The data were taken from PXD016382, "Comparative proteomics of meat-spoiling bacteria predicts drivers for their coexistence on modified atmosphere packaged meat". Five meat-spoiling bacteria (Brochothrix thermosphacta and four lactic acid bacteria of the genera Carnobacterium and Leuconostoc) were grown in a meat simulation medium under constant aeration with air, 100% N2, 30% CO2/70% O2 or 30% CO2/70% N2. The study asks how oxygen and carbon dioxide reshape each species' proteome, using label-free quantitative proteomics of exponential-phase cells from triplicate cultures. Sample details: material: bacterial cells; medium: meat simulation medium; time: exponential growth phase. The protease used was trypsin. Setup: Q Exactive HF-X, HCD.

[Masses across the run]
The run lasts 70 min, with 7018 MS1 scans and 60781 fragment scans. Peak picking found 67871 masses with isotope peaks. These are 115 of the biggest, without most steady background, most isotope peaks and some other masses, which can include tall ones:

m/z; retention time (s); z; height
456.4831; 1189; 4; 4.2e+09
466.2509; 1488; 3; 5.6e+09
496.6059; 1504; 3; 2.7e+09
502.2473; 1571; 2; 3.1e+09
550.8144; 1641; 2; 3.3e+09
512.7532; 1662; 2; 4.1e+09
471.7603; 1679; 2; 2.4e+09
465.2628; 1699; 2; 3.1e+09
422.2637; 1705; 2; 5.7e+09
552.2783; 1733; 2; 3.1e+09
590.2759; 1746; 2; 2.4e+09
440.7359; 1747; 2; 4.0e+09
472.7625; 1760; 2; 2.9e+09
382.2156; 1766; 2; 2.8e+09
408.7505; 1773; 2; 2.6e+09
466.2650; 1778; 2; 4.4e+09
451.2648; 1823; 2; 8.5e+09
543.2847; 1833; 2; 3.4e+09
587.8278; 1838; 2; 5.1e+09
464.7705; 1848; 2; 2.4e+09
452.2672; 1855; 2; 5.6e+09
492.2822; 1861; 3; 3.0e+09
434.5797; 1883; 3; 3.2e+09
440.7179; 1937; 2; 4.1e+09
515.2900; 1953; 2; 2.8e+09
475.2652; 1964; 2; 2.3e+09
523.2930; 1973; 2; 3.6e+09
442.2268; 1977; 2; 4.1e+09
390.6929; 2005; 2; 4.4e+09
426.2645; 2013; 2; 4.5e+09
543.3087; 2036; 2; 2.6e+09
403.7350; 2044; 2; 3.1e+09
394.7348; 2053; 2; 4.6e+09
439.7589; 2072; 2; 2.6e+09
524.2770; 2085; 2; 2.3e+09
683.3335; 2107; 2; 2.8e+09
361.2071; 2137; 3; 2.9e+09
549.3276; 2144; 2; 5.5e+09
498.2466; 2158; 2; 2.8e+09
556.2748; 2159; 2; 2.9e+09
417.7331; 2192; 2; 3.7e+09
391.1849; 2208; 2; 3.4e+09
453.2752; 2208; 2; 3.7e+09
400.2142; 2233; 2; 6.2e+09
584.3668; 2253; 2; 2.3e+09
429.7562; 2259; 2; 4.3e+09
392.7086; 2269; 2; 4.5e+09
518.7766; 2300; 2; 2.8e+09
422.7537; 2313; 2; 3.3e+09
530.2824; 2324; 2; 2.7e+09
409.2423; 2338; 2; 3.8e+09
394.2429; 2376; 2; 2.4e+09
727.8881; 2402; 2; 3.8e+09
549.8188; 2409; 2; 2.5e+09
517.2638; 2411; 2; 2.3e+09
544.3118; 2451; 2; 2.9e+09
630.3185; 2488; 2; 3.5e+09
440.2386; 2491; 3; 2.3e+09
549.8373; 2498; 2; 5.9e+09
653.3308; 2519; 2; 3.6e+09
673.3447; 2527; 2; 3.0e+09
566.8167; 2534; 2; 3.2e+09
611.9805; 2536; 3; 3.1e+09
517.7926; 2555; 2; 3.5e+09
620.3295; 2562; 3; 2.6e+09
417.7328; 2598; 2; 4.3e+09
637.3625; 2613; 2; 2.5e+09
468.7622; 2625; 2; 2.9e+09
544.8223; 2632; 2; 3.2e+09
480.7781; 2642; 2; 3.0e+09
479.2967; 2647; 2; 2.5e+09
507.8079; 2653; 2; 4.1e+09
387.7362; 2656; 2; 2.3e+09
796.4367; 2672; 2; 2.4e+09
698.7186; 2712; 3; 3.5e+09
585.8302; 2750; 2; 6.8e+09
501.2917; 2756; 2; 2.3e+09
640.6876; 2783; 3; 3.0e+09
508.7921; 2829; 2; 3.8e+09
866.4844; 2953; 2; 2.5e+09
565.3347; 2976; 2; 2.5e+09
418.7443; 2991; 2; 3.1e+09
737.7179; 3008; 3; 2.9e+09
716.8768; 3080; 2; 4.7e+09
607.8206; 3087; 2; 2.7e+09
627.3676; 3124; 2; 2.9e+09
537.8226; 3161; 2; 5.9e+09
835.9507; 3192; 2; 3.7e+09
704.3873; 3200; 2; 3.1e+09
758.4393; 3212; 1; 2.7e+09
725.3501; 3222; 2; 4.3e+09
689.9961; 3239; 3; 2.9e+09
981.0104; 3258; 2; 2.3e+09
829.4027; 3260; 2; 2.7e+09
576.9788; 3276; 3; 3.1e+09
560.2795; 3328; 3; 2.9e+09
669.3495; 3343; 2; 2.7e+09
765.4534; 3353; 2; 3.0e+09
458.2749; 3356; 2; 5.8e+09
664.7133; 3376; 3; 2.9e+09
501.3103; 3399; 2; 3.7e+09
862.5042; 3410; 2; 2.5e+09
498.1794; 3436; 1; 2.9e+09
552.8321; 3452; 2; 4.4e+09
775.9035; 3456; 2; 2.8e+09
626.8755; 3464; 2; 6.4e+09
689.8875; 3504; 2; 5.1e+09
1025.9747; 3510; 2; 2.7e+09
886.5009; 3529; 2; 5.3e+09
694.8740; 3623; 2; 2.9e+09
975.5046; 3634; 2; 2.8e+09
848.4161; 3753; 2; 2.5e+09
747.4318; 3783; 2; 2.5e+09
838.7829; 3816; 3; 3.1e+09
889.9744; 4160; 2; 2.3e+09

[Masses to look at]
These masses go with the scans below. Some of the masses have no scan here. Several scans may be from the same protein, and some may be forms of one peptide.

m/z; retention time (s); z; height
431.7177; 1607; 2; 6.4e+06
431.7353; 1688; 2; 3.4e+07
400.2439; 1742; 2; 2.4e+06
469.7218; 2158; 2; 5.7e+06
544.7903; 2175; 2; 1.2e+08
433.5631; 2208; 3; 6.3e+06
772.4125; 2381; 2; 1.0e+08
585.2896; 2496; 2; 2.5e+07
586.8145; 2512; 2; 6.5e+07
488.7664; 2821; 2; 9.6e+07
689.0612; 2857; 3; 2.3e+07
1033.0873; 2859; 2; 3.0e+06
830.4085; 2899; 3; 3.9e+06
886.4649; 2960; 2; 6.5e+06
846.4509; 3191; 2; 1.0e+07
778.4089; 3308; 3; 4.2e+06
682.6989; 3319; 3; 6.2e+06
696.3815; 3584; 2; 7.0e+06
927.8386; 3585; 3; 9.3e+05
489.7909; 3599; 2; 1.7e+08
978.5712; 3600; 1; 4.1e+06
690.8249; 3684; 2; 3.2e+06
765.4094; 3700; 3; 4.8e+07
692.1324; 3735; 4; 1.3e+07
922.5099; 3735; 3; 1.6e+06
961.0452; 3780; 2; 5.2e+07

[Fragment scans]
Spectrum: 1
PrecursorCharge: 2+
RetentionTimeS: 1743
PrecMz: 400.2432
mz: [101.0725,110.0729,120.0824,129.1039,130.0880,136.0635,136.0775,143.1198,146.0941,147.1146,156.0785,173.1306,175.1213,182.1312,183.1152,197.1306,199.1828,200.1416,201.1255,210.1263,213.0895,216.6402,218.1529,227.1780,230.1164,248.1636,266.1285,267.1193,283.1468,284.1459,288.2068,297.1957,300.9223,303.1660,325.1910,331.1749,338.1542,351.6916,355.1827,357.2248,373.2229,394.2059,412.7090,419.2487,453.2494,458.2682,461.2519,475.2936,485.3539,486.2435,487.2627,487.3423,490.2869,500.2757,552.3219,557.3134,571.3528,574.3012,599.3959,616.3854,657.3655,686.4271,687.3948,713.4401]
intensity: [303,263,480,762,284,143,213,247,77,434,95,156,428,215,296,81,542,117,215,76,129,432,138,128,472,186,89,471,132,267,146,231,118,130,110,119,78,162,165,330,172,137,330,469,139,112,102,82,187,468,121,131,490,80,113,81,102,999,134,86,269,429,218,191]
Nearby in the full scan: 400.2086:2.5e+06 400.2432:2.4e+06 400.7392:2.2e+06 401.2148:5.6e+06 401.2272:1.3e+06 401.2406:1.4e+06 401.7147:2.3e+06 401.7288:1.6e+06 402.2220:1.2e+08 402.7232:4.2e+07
Likeliest peptide: GIT(-18.01)AQVTK (0.35)
Fragment matches: 129.1039 y1-H2O | 147.1146 y1 | 101.0725 immonium Q | 130.0880 y1-NH3 | 143.1198 a2 | 297.1957 a4 | 248.1636 y2 | 453.2494 b5 | 552.3219 b6 | 458.2682 y4-NH3 | 325.1910 b4 | 475.2936 y4

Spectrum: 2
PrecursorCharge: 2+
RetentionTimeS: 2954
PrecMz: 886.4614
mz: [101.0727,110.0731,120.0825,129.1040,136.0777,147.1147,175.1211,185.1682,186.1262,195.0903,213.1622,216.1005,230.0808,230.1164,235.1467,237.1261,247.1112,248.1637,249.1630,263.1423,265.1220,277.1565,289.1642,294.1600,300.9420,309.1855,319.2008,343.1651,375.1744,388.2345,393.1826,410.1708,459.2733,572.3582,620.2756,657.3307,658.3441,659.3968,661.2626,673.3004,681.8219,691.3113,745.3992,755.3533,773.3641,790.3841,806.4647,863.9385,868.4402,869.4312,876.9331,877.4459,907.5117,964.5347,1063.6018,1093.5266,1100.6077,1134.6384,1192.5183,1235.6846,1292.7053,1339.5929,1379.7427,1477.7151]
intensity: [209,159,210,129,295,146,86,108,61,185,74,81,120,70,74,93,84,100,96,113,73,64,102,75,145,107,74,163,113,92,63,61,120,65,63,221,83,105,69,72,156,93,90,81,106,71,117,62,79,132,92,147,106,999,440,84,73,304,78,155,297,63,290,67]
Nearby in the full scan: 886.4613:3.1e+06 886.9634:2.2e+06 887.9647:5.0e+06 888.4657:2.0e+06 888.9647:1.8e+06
Likeliest peptide: YTQSGTAVGTFSLAVNR (0.99)
Fragment matches: 964.5347 y9 | 1063.6018 y10 | 1134.6384 y11 | 1292.7053 y13 | 136.0777 immonium Y | 1379.7427 y14 | 120.0825 immonium F | 101.0727 immonium Q | 1235.6846 y12 | 459.2733 y4 | 806.4647 y7 | 375.1744 b3-H2O | 907.5117 y8 | 659.3968 y6 | 289.1642 y2 | 691.3113 b7-H2O | 237.1261 a2 | 388.2345 y3 | 745.3992 y15-H2O++ | 175.1211 y1 | 247.1112 b2-H2O | 216.1005 QS internal | 265.1220 b2 | 790.3841 b8-H2O | 230.1164 TQ internal | 572.3582 y5 | 393.1826 b3 | 620.2756 b6-H2O

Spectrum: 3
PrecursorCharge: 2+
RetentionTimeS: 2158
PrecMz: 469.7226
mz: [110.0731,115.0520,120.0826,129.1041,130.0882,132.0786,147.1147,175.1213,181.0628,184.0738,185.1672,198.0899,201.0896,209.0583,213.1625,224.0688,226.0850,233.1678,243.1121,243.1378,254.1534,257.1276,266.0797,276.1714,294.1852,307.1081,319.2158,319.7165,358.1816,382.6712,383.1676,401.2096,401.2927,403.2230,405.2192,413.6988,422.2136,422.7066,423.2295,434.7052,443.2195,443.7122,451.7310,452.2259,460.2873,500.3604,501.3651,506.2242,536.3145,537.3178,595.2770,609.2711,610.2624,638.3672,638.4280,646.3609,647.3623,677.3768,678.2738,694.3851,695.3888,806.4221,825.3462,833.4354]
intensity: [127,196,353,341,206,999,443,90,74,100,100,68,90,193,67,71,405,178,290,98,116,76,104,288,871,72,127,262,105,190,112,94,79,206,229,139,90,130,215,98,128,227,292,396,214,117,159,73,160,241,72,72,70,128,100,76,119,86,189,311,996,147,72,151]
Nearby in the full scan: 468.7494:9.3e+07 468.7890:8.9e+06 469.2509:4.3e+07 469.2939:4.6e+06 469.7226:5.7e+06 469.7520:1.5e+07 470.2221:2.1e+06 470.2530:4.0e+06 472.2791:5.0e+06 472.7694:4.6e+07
Likeliest peptide: LFGDN(+0.98)DTR (0.75)
Fragment matches: 120.0826 immonium F | 276.1714 y2 | 678.2738 y6 | 233.1678 a2 | 175.1213 y1 | 506.2242 y4 | 825.3462 y7

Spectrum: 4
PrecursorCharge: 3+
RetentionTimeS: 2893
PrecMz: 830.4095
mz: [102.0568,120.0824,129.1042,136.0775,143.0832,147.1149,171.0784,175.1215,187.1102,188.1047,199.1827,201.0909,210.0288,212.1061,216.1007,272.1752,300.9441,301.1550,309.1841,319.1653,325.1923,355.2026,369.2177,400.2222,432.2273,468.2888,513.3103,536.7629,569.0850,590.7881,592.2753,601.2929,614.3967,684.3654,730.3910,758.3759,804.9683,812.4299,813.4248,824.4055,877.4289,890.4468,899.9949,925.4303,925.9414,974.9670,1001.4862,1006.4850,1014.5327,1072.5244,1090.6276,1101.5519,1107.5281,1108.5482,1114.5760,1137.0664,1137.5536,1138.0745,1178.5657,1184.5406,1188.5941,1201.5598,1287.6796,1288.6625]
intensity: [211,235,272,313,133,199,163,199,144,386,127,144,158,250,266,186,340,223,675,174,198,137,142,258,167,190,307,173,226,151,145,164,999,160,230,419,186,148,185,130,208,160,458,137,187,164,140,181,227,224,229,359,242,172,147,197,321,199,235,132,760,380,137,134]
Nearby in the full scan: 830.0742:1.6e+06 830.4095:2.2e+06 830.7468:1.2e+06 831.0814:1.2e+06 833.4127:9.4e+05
Likeliest peptide: NTPNIVAWHDTDYAGHAMYLAK as its M+1 isotope (0.55)
Fragment matches: 758.3759 y20+++ | 188.1047 a2 | 136.0775 immonium Y | 129.1042 y1-H2O | 216.1007 b2 | 147.1149 y1 | 1137.0664 y20++ | 974.9670 y17++ | 925.4303 y16++

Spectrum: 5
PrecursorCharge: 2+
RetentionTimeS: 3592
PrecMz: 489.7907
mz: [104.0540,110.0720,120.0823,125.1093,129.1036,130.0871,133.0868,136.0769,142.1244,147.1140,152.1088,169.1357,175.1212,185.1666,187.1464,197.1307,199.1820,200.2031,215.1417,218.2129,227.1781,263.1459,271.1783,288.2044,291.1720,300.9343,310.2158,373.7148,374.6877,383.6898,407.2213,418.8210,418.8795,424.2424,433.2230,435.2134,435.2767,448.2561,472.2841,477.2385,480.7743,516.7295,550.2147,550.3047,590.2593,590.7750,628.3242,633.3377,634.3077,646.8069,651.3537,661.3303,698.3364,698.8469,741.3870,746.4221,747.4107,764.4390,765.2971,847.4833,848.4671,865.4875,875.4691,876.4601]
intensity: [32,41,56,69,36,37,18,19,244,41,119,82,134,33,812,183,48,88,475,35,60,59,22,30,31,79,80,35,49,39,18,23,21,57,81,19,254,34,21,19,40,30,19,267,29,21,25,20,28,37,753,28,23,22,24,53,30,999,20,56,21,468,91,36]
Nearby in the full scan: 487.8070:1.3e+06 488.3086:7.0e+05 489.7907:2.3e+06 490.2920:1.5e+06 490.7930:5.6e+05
Likeliest peptide: LTLTDFLR (0.99)
Fragment matches: 764.4390 y6 | 187.1464 a2 | 651.3537 y5 | 215.1417 b2 | 865.4875 y7 | 550.3047 y4 | 435.2767 y3 | 197.1307 b2-H2O | 175.1212 y1 | 310.2158 b3-H2O | 424.2424 y7-H2O++ | 847.4833 y7-H2O | 120.0823 immonium F | 746.4221 y6-H2O | 373.7148 y6-H2O++ | 288.2044 y2 | 747.4107 y6-NH3 | 271.1783 y2-NH3 | 848.4671 y7-NH3 | 633.3377 y5-H2O | 477.2385 LTDF internal

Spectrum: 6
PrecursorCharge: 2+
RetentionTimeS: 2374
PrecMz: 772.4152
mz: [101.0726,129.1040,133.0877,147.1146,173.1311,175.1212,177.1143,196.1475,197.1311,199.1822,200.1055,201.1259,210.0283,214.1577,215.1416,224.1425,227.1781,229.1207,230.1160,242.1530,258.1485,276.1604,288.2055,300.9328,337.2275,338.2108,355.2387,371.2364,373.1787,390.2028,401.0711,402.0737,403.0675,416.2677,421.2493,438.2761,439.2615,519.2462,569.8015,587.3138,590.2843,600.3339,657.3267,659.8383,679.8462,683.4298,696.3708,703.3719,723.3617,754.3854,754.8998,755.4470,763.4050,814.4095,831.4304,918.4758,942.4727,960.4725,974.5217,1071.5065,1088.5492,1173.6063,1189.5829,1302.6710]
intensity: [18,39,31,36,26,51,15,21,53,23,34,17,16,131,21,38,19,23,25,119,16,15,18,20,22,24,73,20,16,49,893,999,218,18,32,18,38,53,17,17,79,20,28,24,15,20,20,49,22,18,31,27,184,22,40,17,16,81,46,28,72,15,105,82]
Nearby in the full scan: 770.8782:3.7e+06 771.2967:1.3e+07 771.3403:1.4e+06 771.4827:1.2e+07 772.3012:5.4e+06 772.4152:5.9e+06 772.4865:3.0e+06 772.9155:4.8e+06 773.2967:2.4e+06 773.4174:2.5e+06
Likeliest peptide: QLLTQEQLAENEK (0.99)
Fragment matches: 763.4050 precursor-H2O++ | 214.1577 a2 | 242.1530 b2 | 1189.5829 y10 | 1302.6710 y11 | 960.4725 y8 | 590.2843 y5 | 355.2387 b3 | 519.2462 y4 | 390.2028 y3 | 703.3719 y6 | 831.4304 y7 | 129.1040 y1-H2O | 224.1425 b2-H2O | 439.2615 b4-NH3 | 147.1146 y1 | 1071.5065 y9-NH3 | 338.2108 b3-NH3 | 337.2275 b3-H2O | 814.4095 y7-NH3 | 696.3708 b6-NH3 | 438.2761 b4-H2O | 101.0726 a1 | 258.1485 y2-H2O | 942.4727 y8-H2O | 373.1787 y3-NH3 | 276.1604 y2

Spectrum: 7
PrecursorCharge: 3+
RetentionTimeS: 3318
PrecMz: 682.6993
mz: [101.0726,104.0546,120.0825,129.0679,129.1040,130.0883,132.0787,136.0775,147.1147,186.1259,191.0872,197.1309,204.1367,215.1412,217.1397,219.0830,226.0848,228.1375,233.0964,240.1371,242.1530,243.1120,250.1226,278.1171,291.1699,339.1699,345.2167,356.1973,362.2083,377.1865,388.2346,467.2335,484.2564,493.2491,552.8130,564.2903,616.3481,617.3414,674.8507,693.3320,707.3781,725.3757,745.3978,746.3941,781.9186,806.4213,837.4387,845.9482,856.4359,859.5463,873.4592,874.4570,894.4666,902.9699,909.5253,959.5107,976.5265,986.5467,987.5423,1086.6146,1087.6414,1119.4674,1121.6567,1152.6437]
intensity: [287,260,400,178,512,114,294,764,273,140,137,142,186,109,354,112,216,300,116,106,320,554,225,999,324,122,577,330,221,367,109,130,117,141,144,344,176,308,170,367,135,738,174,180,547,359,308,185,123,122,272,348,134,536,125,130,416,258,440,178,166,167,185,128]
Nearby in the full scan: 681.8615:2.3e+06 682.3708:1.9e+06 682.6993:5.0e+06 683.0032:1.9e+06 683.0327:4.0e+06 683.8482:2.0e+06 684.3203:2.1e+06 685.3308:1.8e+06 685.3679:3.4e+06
Likeliest peptide: GALNQITDEKGLLEAMASGK (0.99)
Fragment matches: 725.3757 y14++ | 243.1120 NQ internal | 781.9186 y15++ | 902.9699 y17++ | 129.1040 y1-H2O | 976.5265 y10 | 693.3320 y7 | 806.4213 y8 | 564.2903 y6 | 356.1973 b4 | 291.1699 y3 | 242.1530 b3 | 617.3414 y12++ | 837.4387 y16-NH3++ | 228.1375 LN internal | 101.0726 a2 | 147.1147 y1 | 104.0546 immonium M | 362.2083 y4 | 204.1367 y2 | 845.9482 y16++ | 1086.6146 y11-H2O | 129.0679 b2 | 674.8507 y13++ | 552.8130 y11++ | 197.1309 IT-H2O internal | 493.2491 y5 | 186.1259 y2-H2O | 467.2335 b5-NH3 | 959.5107 y18++ | 339.1699 b4-NH3 | 484.2564 b5 | 130.0883 y1-NH3 | 215.1412 IT internal

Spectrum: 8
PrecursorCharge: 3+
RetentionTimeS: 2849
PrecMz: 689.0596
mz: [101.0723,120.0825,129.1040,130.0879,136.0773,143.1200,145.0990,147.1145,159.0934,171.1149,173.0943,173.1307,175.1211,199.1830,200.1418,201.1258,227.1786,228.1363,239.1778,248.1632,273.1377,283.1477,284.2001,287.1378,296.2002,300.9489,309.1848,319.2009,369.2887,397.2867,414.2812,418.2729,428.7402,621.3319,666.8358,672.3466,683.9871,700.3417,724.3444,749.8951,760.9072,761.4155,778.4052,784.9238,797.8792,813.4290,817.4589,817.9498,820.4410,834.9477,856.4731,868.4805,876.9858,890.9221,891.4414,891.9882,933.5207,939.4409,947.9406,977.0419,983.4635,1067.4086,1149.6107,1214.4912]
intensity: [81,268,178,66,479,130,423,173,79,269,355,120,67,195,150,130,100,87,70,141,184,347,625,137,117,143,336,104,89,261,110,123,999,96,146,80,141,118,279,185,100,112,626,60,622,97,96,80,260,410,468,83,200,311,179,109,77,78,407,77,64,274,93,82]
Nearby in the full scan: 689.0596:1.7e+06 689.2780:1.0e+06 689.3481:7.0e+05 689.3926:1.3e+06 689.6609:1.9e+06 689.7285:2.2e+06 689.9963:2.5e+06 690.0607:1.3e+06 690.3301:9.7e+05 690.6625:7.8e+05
Likeliest peptide: AVIIIGGATGAIGDPRPTTER (0.90)
Fragment matches: 428.7402 y7++ | 778.4052 y16++ | 284.2001 b3 | 856.4731 y7 | 834.9477 y17++ | 171.1149 b2 | 397.2867 b4 | 749.8951 y15++ | 287.1378 y2-NH3 | 143.1200 a2 | 369.2887 a4 | 228.1363 IGG internal | 175.1211 y1

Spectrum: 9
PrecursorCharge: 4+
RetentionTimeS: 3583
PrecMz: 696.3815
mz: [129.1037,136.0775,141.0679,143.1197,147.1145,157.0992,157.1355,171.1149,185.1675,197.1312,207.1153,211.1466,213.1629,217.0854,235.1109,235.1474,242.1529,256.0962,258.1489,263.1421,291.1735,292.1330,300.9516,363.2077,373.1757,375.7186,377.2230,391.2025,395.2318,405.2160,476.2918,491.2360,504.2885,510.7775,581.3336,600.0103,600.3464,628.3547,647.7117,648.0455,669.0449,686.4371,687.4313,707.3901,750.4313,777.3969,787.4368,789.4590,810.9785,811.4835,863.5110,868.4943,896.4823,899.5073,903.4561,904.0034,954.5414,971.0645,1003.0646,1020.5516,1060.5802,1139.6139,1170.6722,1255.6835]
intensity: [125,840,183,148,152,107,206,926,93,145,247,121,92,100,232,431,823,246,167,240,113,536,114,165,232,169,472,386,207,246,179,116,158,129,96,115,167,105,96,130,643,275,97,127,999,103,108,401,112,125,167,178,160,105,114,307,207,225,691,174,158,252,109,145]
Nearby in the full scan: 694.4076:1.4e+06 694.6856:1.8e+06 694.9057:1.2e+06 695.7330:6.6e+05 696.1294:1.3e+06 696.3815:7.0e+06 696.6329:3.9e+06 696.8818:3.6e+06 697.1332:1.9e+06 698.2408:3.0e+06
Likeliest peptide: IGAYVGTDPTADSLHLGHLIPFM(+15.99)VLK as its M+1 isotope (0.98)
Fragment matches: 750.4313 y6 | 171.1149 b2 | 136.0775 immonium Y | 242.1529 b3 | 1003.0646 y18++ | 669.0449 y18+++ | 292.1330 GAY internal | 377.2230 a4 | 235.1474 YV-CO internal | 391.2025 GAYV internal | 904.0034 y16++ | 686.4371 y6-CH4SO | 1139.6139 y21++ | 207.1153 AY-CO internal | 405.2160 b4 | 263.1421 YV internal | 235.1109 AY internal | 373.1757 VGTD internal | 971.0645 y18-CH4SO++ | 954.5414 y17++ | 476.2918 a5 | 868.4943 y15++ | 375.7186 y6++ | 863.5110 y7 | 258.1489 VGT internal | 504.2885 b5 | 1060.5802 y19++ | 147.1145 y1 | 143.1197 a2 | 707.3901 y19+++ | 129.1037 y1-H2O | 811.4835 y14++ iso1 | 211.1466 IP internal | 491.2360 PFM(+15.99)V internal | 903.4561 b18++ | 810.9785 y14++ | 157.0992 VG internal | 217.0854 TD internal | 185.1675 VL-CO internal | 213.1629 VL internal

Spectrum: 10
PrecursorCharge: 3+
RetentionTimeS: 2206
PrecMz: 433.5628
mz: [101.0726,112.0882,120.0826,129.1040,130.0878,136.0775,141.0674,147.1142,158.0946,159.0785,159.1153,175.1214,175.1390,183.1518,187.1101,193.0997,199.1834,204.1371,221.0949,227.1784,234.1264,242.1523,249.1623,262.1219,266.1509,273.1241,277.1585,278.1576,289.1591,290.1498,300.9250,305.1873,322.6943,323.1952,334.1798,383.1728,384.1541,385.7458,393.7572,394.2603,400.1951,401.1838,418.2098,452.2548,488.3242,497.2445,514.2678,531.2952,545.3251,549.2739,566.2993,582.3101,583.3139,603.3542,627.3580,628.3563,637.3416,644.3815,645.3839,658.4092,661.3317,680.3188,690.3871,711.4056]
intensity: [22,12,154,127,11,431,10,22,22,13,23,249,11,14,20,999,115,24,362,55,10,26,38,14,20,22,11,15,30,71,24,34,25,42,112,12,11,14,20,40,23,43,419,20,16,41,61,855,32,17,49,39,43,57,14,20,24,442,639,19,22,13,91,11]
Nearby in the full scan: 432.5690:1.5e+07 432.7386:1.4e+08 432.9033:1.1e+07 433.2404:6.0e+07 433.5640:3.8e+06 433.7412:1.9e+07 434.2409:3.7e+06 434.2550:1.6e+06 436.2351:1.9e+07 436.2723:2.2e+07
Likeliest peptide: KAAENFANFTGK as its M+1 isotope (0.90)
Fragment matches: 120.0826 immonium F | 129.1040 y1-H2O | 514.2678 b5 | 566.2993 y5 | 497.2445 b9++ | 305.1873 y3 | 637.3416 y6 | 204.1371 y2 | 147.1142 y1 | 661.3317 b6 | 452.2548 y4 | 187.1101 y2-NH3 | 549.2739 y5-NH3 | 130.0878 y1-NH3

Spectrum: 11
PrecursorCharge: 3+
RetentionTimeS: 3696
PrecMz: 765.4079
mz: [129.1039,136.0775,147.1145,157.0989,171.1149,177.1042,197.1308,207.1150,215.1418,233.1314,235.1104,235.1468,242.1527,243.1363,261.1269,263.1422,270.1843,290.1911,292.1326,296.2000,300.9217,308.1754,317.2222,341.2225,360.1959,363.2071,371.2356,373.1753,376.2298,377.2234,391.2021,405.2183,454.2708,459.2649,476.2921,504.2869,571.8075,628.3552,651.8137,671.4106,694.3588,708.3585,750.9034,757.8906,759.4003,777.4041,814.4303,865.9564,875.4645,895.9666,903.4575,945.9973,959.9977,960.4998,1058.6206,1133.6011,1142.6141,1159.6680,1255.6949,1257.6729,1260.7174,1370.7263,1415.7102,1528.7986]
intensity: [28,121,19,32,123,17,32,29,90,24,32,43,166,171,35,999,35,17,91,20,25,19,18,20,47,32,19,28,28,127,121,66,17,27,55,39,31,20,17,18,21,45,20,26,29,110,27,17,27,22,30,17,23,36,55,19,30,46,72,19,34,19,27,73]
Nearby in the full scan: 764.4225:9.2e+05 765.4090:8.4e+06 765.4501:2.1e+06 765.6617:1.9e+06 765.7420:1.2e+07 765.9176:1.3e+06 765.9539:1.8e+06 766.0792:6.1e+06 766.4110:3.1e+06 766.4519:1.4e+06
Likeliest peptide: IGAYVGTDPTADSLHLGHLIPF (0.90)
Fragment matches: 263.1422 y2 | 242.1527 b3 | 377.2234 a4 | 171.1149 b2 | 391.2021 GAYV internal | 136.0775 immonium Y | 292.1326 GAY internal | 405.2183 b4 | 476.2921 a5 | 504.2869 b5 | 960.4998 b19++ iso1 | 235.1104 AY internal | 157.0989 VG internal | 903.4575 b18++ | 207.1150 AY-CO internal | 759.4003 precursor-H2O+++ | 129.1039 VG-CO internal | 376.2298 y3 | 373.1753 VGTD internal | 959.9977 b19++ | 895.9666 y17++ | 308.1754 HLG internal

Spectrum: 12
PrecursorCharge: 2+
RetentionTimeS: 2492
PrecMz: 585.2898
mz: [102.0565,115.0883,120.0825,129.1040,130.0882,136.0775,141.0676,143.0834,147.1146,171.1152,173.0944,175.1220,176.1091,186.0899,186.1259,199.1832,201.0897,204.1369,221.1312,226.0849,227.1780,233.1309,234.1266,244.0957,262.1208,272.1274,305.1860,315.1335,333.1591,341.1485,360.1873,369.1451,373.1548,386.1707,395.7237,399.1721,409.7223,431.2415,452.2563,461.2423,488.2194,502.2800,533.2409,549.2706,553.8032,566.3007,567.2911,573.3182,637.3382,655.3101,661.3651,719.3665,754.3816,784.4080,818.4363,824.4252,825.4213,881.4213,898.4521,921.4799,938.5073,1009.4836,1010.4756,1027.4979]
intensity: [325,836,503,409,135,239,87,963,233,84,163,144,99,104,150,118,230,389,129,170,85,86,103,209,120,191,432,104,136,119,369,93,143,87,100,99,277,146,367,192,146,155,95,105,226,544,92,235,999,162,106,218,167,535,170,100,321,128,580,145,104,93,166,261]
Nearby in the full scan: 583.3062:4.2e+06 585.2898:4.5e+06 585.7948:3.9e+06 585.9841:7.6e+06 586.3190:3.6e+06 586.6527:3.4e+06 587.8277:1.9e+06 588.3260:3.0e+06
Likeliest peptide: AAENFANFTGK (0.99)
Fragment matches: 637.3382 y6 | 143.0834 b2 | 115.0883 a2 | 898.4521 y8 | 566.3007 y5 | 784.4080 y7 | 120.0825 immonium F | 305.1860 y3 | 129.1040 y1-H2O | 204.1369 y2 | 452.2563 y4 | 102.0565 immonium E | 1027.4979 y9 | 147.1146 y1 | 201.0897 AE internal | 244.0957 EN internal | 272.1274 b3 | 226.0849 EN-H2O internal | 1010.4756 y9-NH3 | 173.0944 AE-CO internal | 186.1259 y2-H2O | 333.1591 NFA internal | 130.0882 y1-NH3 | 881.4213 y8-NH3 | 262.1208 NF internal | 549.2706 y5-NH3 | 315.1335 AEN internal | 186.0899 AN internal | 234.1266 NF-CO internal | 533.2409 b5 | 369.1451 b4-NH3 | 1009.4836 y9-H2O | 386.1707 b4

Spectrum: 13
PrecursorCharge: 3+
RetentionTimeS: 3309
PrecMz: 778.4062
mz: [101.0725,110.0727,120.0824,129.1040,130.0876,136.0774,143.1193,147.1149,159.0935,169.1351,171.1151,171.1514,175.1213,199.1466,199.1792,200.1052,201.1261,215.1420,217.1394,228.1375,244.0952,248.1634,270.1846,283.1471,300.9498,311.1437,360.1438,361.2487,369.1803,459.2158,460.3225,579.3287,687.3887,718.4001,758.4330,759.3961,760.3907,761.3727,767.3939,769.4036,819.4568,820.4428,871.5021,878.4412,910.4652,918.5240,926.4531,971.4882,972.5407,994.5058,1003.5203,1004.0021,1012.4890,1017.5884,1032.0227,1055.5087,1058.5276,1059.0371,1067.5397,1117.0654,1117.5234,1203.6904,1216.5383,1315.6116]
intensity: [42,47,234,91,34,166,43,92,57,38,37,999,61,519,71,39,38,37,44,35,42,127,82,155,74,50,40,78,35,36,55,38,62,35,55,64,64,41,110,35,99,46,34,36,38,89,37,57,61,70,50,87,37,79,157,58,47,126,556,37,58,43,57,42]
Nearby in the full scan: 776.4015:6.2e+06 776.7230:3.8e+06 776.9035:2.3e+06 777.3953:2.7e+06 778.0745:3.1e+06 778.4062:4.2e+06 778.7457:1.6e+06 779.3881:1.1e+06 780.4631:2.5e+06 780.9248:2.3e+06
Likeliest peptide: unknown

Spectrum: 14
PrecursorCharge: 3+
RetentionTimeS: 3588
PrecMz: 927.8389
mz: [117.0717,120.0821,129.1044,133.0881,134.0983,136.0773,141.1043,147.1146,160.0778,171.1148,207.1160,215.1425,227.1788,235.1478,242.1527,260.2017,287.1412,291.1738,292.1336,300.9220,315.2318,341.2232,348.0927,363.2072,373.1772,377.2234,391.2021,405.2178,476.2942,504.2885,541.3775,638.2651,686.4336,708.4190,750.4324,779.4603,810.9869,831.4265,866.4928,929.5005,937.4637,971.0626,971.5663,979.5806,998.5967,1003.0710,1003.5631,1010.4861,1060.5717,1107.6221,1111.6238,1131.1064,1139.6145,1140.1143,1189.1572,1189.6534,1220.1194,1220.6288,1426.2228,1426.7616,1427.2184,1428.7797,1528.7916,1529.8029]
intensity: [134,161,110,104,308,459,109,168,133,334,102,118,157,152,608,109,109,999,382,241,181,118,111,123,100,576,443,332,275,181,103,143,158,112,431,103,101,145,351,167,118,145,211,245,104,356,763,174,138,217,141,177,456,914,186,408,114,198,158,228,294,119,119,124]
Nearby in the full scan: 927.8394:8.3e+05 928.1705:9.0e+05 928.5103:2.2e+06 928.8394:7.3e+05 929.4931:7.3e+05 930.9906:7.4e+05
Likeliest peptide: IGAYVGTDPTADSLHLGHLIPFM(+15.99)VLK (0.40)
Fragment matches: 1140.1143 y21++ iso1 | 242.1527 b3 | 377.2234 a4 | 136.0773 immonium Y | 1139.6145 y21++ | 391.2021 GAYV internal | 750.4324 y6 | 1189.6534 y22++ iso1 | 292.1336 GAY internal | 1003.0710 y18++ | 171.1148 b2 | 405.2178 b4 | 476.2942 a5 | 971.5663 y18-CH4SO++ iso1 | 1189.1572 y22++ | 504.2885 b5 | 1131.1064 y21-NH3++ | 147.1146 y1 | 120.0821 immonium F | 686.4336 y6-CH4SO | 971.0626 y18-CH4SO++ | 1060.5717 y19++ | 129.1044 y1-H2O | 260.2017 y2 | 810.9869 y14++ | 373.1772 VGTD internal

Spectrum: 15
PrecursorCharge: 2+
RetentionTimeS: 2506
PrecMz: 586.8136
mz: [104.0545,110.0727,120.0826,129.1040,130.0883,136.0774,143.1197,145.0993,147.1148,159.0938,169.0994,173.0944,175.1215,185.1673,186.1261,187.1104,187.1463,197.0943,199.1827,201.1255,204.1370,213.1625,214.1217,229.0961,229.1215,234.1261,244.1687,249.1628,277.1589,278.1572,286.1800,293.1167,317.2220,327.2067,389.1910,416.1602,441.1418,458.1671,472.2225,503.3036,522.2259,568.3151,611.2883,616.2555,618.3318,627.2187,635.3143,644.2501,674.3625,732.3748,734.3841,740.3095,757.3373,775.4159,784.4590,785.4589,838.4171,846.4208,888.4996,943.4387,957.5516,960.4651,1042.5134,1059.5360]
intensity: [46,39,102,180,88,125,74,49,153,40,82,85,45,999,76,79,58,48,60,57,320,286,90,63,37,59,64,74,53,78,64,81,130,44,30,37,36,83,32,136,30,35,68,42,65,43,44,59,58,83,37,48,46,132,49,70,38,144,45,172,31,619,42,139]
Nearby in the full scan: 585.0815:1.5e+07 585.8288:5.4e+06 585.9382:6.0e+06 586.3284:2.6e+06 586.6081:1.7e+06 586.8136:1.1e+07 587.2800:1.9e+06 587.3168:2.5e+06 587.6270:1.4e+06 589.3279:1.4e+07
Likeliest peptide: IVNNNDWLGK (0.99)
Fragment matches: 185.1673 a2 | 960.4651 y8 | 204.1370 y2 | 213.1625 b2 | 129.1040 y1-H2O | 943.4387 y8-NH3 | 147.1148 y1 | 846.4208 y7 | 1059.5360 y9 | 503.3036 y4 | 317.2220 y3 | 214.1217 VN internal | 130.0883 y1-NH3 | 458.1671 NNND internal | 732.3748 y6 | 187.1104 y2-NH3 | 186.1261 y2-H2O | 618.3318 y5 | 229.0961 NN internal | 327.2067 b3 | 1042.5134 y9-NH3 | 159.0938 immonium W | 416.1602 NDW internal | 472.2225 y8-NH3++

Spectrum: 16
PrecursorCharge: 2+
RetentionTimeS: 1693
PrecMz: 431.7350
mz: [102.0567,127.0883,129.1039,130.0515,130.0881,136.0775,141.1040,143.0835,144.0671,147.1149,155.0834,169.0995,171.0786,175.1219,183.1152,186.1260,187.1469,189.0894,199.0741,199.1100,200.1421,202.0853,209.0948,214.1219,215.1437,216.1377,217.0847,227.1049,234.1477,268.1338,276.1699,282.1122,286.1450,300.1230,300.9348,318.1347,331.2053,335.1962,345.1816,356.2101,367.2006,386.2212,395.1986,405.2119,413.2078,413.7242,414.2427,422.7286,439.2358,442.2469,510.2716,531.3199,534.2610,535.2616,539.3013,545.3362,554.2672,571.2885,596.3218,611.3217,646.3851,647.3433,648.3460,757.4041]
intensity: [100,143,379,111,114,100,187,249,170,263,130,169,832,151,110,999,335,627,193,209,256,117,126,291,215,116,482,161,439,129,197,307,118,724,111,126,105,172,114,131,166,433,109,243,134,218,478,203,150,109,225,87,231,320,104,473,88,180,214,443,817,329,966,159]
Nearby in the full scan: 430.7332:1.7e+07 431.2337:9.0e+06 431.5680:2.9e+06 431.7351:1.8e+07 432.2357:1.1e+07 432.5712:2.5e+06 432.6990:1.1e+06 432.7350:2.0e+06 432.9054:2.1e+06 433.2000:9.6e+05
Likeliest peptide: unidentified

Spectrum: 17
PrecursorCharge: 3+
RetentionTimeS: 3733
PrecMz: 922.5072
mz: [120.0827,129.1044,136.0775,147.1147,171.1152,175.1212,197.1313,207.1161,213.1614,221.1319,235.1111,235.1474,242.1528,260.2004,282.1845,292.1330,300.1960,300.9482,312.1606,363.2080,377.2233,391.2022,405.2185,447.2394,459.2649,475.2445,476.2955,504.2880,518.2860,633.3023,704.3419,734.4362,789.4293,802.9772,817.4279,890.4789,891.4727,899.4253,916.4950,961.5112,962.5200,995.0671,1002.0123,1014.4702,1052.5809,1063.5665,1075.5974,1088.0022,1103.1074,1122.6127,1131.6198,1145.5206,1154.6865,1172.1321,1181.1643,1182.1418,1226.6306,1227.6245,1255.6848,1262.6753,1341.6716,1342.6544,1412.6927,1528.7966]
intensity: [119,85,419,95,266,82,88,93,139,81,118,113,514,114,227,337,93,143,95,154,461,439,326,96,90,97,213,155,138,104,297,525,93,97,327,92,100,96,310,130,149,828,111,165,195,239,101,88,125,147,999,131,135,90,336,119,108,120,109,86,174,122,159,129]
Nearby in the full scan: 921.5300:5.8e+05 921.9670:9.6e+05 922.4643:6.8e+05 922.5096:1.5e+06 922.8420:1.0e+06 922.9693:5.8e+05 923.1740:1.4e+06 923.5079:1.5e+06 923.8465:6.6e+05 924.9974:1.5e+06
Against scan 11, this peptide measures about 471.30 Da heavier. Recurring here: that scan's b2, b3, b4 and b5. Shifted by that mass, divided by the ion's charge: scan 11's y2 to 734.4362 (y6 here), y17++ to 1131.6198 (y21++ here).
Likeliest peptide: IGAYVGTDPTADSLHLGHLIPFMVLK (0.90)
Fragment matches: 1131.6198 y21++ | 995.0671 y18++ | 734.4362 y6 | 242.1528 b3 | 377.2233 a4 | 391.2022 GAYV internal | 136.0775 immonium Y | 292.1330 GAY internal | 405.2185 b4 | 916.4950 precursor-H2O+++ | 171.1152 b2 | 476.2955 a5 | 1052.5809 y19++ | 504.2880 b5 | 1122.6127 y21-H2O++ | 213.1614 VL internal | 1154.6865 y10 | 1103.1074 y20++ | 120.0827 immonium F | 235.1111 AY internal | 260.2004 y2 | 802.9772 y14++ | 475.2445 PFMV internal | 147.1147 y1 | 207.1161 AY-CO internal | 1262.6753 y23++ | 129.1044 y1-H2O
Probably mixed in: VSLMADYFVIADAASNR [z=2] - 175.1212 y1 | 300.1960 b3 | 447.2394 y4 | 633.3023 y6 | 704.3419 y7 | 817.4279 y8 | 1063.5665 y10 | 1226.6306 y11 | 1412.6927 y13

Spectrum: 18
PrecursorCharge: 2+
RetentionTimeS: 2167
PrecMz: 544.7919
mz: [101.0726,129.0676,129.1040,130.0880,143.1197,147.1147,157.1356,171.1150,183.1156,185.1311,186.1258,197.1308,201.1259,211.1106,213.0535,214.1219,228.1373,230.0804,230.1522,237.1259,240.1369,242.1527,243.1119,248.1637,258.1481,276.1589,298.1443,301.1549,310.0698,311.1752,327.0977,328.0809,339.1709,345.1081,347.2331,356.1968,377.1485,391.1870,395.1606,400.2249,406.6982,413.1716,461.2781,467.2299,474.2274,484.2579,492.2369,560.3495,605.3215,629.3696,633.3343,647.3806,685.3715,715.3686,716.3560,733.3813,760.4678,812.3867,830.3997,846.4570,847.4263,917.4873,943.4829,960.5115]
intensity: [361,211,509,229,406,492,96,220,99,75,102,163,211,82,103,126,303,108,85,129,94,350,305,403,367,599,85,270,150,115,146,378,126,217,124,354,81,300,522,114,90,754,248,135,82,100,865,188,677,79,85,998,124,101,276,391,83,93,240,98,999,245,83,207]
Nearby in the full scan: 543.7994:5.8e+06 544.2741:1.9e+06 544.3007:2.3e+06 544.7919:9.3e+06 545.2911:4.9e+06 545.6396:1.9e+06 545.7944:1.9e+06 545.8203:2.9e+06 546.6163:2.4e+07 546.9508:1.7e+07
Against scan 7, this peptide measures about 957.51 Da lighter. Shared peaks include that scan's b2, b3, b4, b5 and y1.
Likeliest peptide: GALNQITDEK (0.99)
Fragment matches: 847.4263 y7 | 492.2369 y4 | 605.3215 y5 | 276.1589 y2 | 129.1040 y1-H2O | 147.1147 y1 | 733.3813 y6 | 258.1481 y2-H2O | 101.0726 a2 | 356.1968 b4 | 242.1527 b3 | 243.1119 NQ internal | 228.1373 LN internal | 391.1870 y3 | 716.3560 y6-NH3 | 830.3997 y7-NH3 | 130.0880 y1-NH3 | 129.0676 b2 | 960.5115 y8 | 467.2299 b5-NH3 | 339.1709 b4-NH3 | 715.3686 y6-H2O | 484.2579 b5 | 157.1356 AL-CO internal | 943.4829 y8-NH3 | 474.2274 y4-H2O | 185.1311 AL internal

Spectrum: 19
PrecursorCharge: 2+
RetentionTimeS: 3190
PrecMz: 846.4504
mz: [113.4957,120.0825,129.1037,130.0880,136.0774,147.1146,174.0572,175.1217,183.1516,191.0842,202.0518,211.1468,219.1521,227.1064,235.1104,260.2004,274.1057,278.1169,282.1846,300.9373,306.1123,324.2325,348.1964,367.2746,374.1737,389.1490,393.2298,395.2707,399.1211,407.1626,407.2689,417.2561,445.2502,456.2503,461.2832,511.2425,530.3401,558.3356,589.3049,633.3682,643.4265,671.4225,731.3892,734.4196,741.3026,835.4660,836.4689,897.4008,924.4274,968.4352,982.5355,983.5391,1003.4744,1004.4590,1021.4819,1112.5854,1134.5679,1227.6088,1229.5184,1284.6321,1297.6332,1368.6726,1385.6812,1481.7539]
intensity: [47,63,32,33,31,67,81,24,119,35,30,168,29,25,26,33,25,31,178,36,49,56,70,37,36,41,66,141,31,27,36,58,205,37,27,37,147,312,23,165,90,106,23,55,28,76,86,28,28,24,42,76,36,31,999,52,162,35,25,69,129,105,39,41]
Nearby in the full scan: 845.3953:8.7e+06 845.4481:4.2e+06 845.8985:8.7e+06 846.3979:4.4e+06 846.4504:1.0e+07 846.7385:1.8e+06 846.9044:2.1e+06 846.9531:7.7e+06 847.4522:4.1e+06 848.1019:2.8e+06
Likeliest peptide: LPIAYIPTGSGNDFAR (0.99)
Fragment matches: 1021.4819 y10 | 558.3356 b5 | 445.2502 PIAY internal | 282.1846 PIA internal | 211.1468 b2 | 1134.5679 y11 | 530.3401 a5 | 395.2707 b4 | 1297.6332 y12 | 183.1516 a2 | 671.4225 b6 | 1368.6726 y13 | 643.4265 a6 | 348.1964 IAY internal | 393.2298 y3 | 120.0825 immonium F | 324.2325 b3 | 1481.7539 y14 | 511.2425 y10++ | 367.2746 a4 | 1003.4744 y10-H2O | 136.0774 immonium Y | 1004.4590 y10-NH3 | 924.4274 y9 | 461.2832 IAYI internal | 235.1104 AY internal | 175.1217 y1

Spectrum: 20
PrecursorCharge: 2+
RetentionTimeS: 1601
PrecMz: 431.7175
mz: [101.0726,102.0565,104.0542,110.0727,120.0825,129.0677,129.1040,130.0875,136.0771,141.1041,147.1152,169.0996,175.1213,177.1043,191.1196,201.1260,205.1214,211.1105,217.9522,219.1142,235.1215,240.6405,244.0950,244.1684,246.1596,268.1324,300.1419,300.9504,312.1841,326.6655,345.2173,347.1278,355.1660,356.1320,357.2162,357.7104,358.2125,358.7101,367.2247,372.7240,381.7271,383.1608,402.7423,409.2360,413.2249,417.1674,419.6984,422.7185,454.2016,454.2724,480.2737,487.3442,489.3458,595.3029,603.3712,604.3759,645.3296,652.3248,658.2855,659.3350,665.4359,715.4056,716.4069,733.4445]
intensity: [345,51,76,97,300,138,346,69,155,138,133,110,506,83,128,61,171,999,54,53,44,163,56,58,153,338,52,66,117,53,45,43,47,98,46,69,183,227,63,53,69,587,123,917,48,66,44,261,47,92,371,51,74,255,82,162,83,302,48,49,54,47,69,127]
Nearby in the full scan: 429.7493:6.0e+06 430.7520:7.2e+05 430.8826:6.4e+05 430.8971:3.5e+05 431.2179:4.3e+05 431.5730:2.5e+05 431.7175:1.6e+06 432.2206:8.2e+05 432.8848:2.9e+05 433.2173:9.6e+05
Likeliest peptide: IN(-17.03)GDAPHR (0.60)
Fragment matches: 211.1105 b2 | 409.2360 y3 | 383.1608 b4 | 175.1213 y1 | 480.2737 y4 | 268.1324 b3 | 652.3248 y6 | 595.3029 y5 | 240.6405 y4++ | 141.1041 AP-CO internal | 312.1841 y2 | 169.0996 AP internal | 110.0727 immonium H | 244.0950 GDA internal | 326.6655 y6++ | 355.1660 a4 | 454.2016 b5 | 235.1215 PH internal

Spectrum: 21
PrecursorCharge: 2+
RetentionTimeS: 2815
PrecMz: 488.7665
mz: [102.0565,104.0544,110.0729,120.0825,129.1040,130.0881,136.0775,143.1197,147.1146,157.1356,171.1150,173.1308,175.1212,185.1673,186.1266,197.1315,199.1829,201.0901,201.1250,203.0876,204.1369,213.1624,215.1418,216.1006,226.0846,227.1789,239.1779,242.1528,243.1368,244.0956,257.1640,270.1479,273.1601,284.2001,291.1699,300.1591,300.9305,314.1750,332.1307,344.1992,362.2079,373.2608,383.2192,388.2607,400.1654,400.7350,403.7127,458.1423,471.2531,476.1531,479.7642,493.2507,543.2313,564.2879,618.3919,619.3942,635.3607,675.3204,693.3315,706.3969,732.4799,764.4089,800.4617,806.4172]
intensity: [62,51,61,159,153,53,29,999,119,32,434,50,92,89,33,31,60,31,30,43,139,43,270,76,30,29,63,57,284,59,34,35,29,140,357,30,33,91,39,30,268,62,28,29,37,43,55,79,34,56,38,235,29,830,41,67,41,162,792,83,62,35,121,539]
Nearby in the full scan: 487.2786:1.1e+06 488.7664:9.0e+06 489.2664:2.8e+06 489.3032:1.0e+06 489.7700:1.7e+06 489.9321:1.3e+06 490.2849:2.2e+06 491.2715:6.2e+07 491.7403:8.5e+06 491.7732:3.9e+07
Relative to scan 7, the neutral mass is about 1069.56 Da lighter. The peaks in common include scan 7's y1, y2, y3, y4, y5, y6, y7 and y8.
Likeliest peptide: GLLEAMASGK (0.99)
Fragment matches: 143.1197 a2 | 564.2879 y6 | 693.3315 y7 | 806.4172 y8 | 171.1150 b2 | 291.1699 y3 | 243.1368 LE internal | 215.1418 LE-CO internal | 362.2079 y4 | 493.2507 y5 | 675.3204 y7-H2O | 129.1040 y1-H2O | 284.2001 b3 | 204.1369 y2 | 147.1146 y1 | 314.1750 LEA internal | 216.1006 ASG internal | 102.0565 immonium E | 199.1829 LL-CO internal | 403.7127 y8++ | 130.0881 y1-NH3 | 104.0544 immonium M | 203.0876 AM internal | 332.1307 EAM internal | 479.7642 precursor-H2O++ | 186.1266 y2-H2O | 201.0901 EA internal | 344.1992 y4-H2O | 273.1601 y3-H2O | 227.1789 LL internal

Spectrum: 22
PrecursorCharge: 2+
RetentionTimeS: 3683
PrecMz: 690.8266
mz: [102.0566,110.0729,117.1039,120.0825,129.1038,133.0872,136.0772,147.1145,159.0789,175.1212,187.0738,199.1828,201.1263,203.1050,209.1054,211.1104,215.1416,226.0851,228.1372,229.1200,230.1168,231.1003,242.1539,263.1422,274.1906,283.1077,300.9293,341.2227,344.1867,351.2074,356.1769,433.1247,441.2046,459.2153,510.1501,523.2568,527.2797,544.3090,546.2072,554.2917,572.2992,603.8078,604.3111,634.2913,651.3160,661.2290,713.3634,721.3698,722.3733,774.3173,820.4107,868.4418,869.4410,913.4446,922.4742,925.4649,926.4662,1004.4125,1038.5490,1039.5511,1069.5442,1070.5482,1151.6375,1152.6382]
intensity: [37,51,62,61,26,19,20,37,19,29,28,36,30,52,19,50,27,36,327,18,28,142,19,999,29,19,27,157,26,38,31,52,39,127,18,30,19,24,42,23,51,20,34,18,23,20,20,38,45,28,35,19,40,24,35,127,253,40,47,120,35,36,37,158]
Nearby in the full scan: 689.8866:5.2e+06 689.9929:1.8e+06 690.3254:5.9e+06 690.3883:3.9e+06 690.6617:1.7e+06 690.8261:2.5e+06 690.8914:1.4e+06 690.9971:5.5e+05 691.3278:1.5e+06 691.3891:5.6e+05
Likeliest peptide: TEIDISDDDLPF as its M+1 isotope (0.99)
Fragment matches: 263.1422 y2 | 231.1003 b2 | 459.2153 b4 | 120.0825 immonium F | 203.1050 a2 | 433.1247 SDDD internal | 572.2992 b5 | 1004.4125 b9 | 441.2046 b4-H2O | 102.0566 immonium E | 344.1867 b3 | 554.2917 b5-H2O

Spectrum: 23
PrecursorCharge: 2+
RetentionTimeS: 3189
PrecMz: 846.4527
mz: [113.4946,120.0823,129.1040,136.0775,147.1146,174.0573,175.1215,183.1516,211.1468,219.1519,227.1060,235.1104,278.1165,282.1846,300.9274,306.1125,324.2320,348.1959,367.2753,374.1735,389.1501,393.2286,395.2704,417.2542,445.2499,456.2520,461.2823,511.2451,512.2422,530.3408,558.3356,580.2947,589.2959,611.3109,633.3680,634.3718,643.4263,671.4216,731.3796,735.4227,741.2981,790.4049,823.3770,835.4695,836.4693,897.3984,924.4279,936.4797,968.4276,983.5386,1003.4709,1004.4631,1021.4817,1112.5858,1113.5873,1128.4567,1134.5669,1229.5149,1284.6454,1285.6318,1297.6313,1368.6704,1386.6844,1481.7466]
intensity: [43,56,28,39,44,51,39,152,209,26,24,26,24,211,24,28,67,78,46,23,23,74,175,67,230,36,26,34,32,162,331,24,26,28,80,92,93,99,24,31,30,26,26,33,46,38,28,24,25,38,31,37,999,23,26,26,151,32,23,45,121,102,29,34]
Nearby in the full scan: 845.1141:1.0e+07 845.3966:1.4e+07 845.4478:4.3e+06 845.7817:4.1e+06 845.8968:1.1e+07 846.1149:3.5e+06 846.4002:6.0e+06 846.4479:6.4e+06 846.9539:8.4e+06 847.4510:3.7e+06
The same precursor as scan 19 and at about the same time. Shared peaks include that scan's y3, y9, y10, y10++, y11, y12, y13 and y14.
Likeliest peptide: LPIAYIPTGSGNDFAR (0.99)
Fragment matches: 1021.4817 y10 | 558.3356 b5 | 445.2499 PIAY internal | 282.1846 PIA internal | 211.1468 b2 | 395.2704 b4 | 530.3408 a5 | 183.1516 a2 | 1134.5669 y11 | 1297.6313 y12 | 1368.6704 y13 | 671.4216 b6 | 643.4263 a6 | 348.1959 IAY internal | 393.2286 y3 | 324.2320 b3 | 120.0823 immonium F | 367.2753 a4 | 136.0775 immonium Y | 175.1215 y1 | 1004.4631 y10-NH3 | 511.2451 y10++ | 1481.7466 y14 | 1003.4709 y10-H2O | 924.4279 y9 | 823.3770 y8 | 461.2823 IAYI internal | 235.1104 AY internal

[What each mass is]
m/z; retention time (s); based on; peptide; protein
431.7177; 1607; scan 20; IN(-17.03)GDAPHR (uncertain); Diacylglycerol kinase family lipid kinase (A0AB35G1R3), if the peptide is right
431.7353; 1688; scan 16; unlabelled; -
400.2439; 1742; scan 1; GIT(-18.01)AQVTK (only a guess); tyrS, if the peptide is right
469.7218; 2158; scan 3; LFGDN(+0.98)DTR (uncertain); tyrS, if the peptide is right
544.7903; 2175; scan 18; GALNQITDEK; tyrS
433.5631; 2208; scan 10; KAAENFANFTGK as its M+1 isotope; ssb
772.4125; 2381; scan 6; QLLTQEQLAENEK; tyrS
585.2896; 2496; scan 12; AAENFANFTGK; ssb
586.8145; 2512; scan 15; IVNNNDWLGK; tyrS
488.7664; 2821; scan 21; GLLEAMASGK; tyrS
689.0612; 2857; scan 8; AVIIIGGATGAIGDPRPTTER; tyrS
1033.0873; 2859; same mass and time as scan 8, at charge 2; AVIIIGGATGAIGDPRPTTER; tyrS
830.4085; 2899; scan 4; NTPNIVAWHDTDYAGHAMYLAK as its M+1 isotope (uncertain); Diacylglycerol kinase family lipid kinase (A0AB35G1R3), if the peptide is right
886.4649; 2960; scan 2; YTQSGTAVGTFSLAVNR; ssb
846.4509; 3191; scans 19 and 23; LPIAYIPTGSGNDFAR; Diacylglycerol kinase family lipid kinase (A0AB35G1R3)
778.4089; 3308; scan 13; unlabelled; -
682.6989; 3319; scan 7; GALNQITDEKGLLEAMASGK; tyrS
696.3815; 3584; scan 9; IGAYVGTDPTADSLHLGHLIPFM(+15.99)VLK as its M+1 isotope; tyrS
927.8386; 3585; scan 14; IGAYVGTDPTADSLHLGHLIPFM(+15.99)VLK (only a guess); tyrS, if the peptide is right
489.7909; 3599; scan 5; LTLTDFLR; tyrS
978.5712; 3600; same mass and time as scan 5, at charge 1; LTLTDFLR; tyrS
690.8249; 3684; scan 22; TEIDISDDDLPF as its M+1 isotope; ssb
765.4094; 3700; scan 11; IGAYVGTDPTADSLHLGHLIPF; tyrS
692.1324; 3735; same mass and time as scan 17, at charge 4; IGAYVGTDPTADSLHLGHLIPFMVLK; tyrS
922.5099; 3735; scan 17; IGAYVGTDPTADSLHLGHLIPFMVLK; tyrS
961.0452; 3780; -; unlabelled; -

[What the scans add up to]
- Scans 2, 10, 12 and 22: 4 peptides of Single-stranded DNA-binding protein (ssb, A0AB35G1B4). These scans cover residues 19-35, 56-67 and 169-180 of its 180 residues.
- Scans 5, 6, 7, 8, 9, 11, 15, 17, 18 and 21: 9 peptides of Tyrosine--tRNA ligase (tyrS, A0AB35FZJ7). These scans cover residues 11-56, 65-98 and 115-132 of its 415 residues. Scans 1, 3 and 14 may belong here too.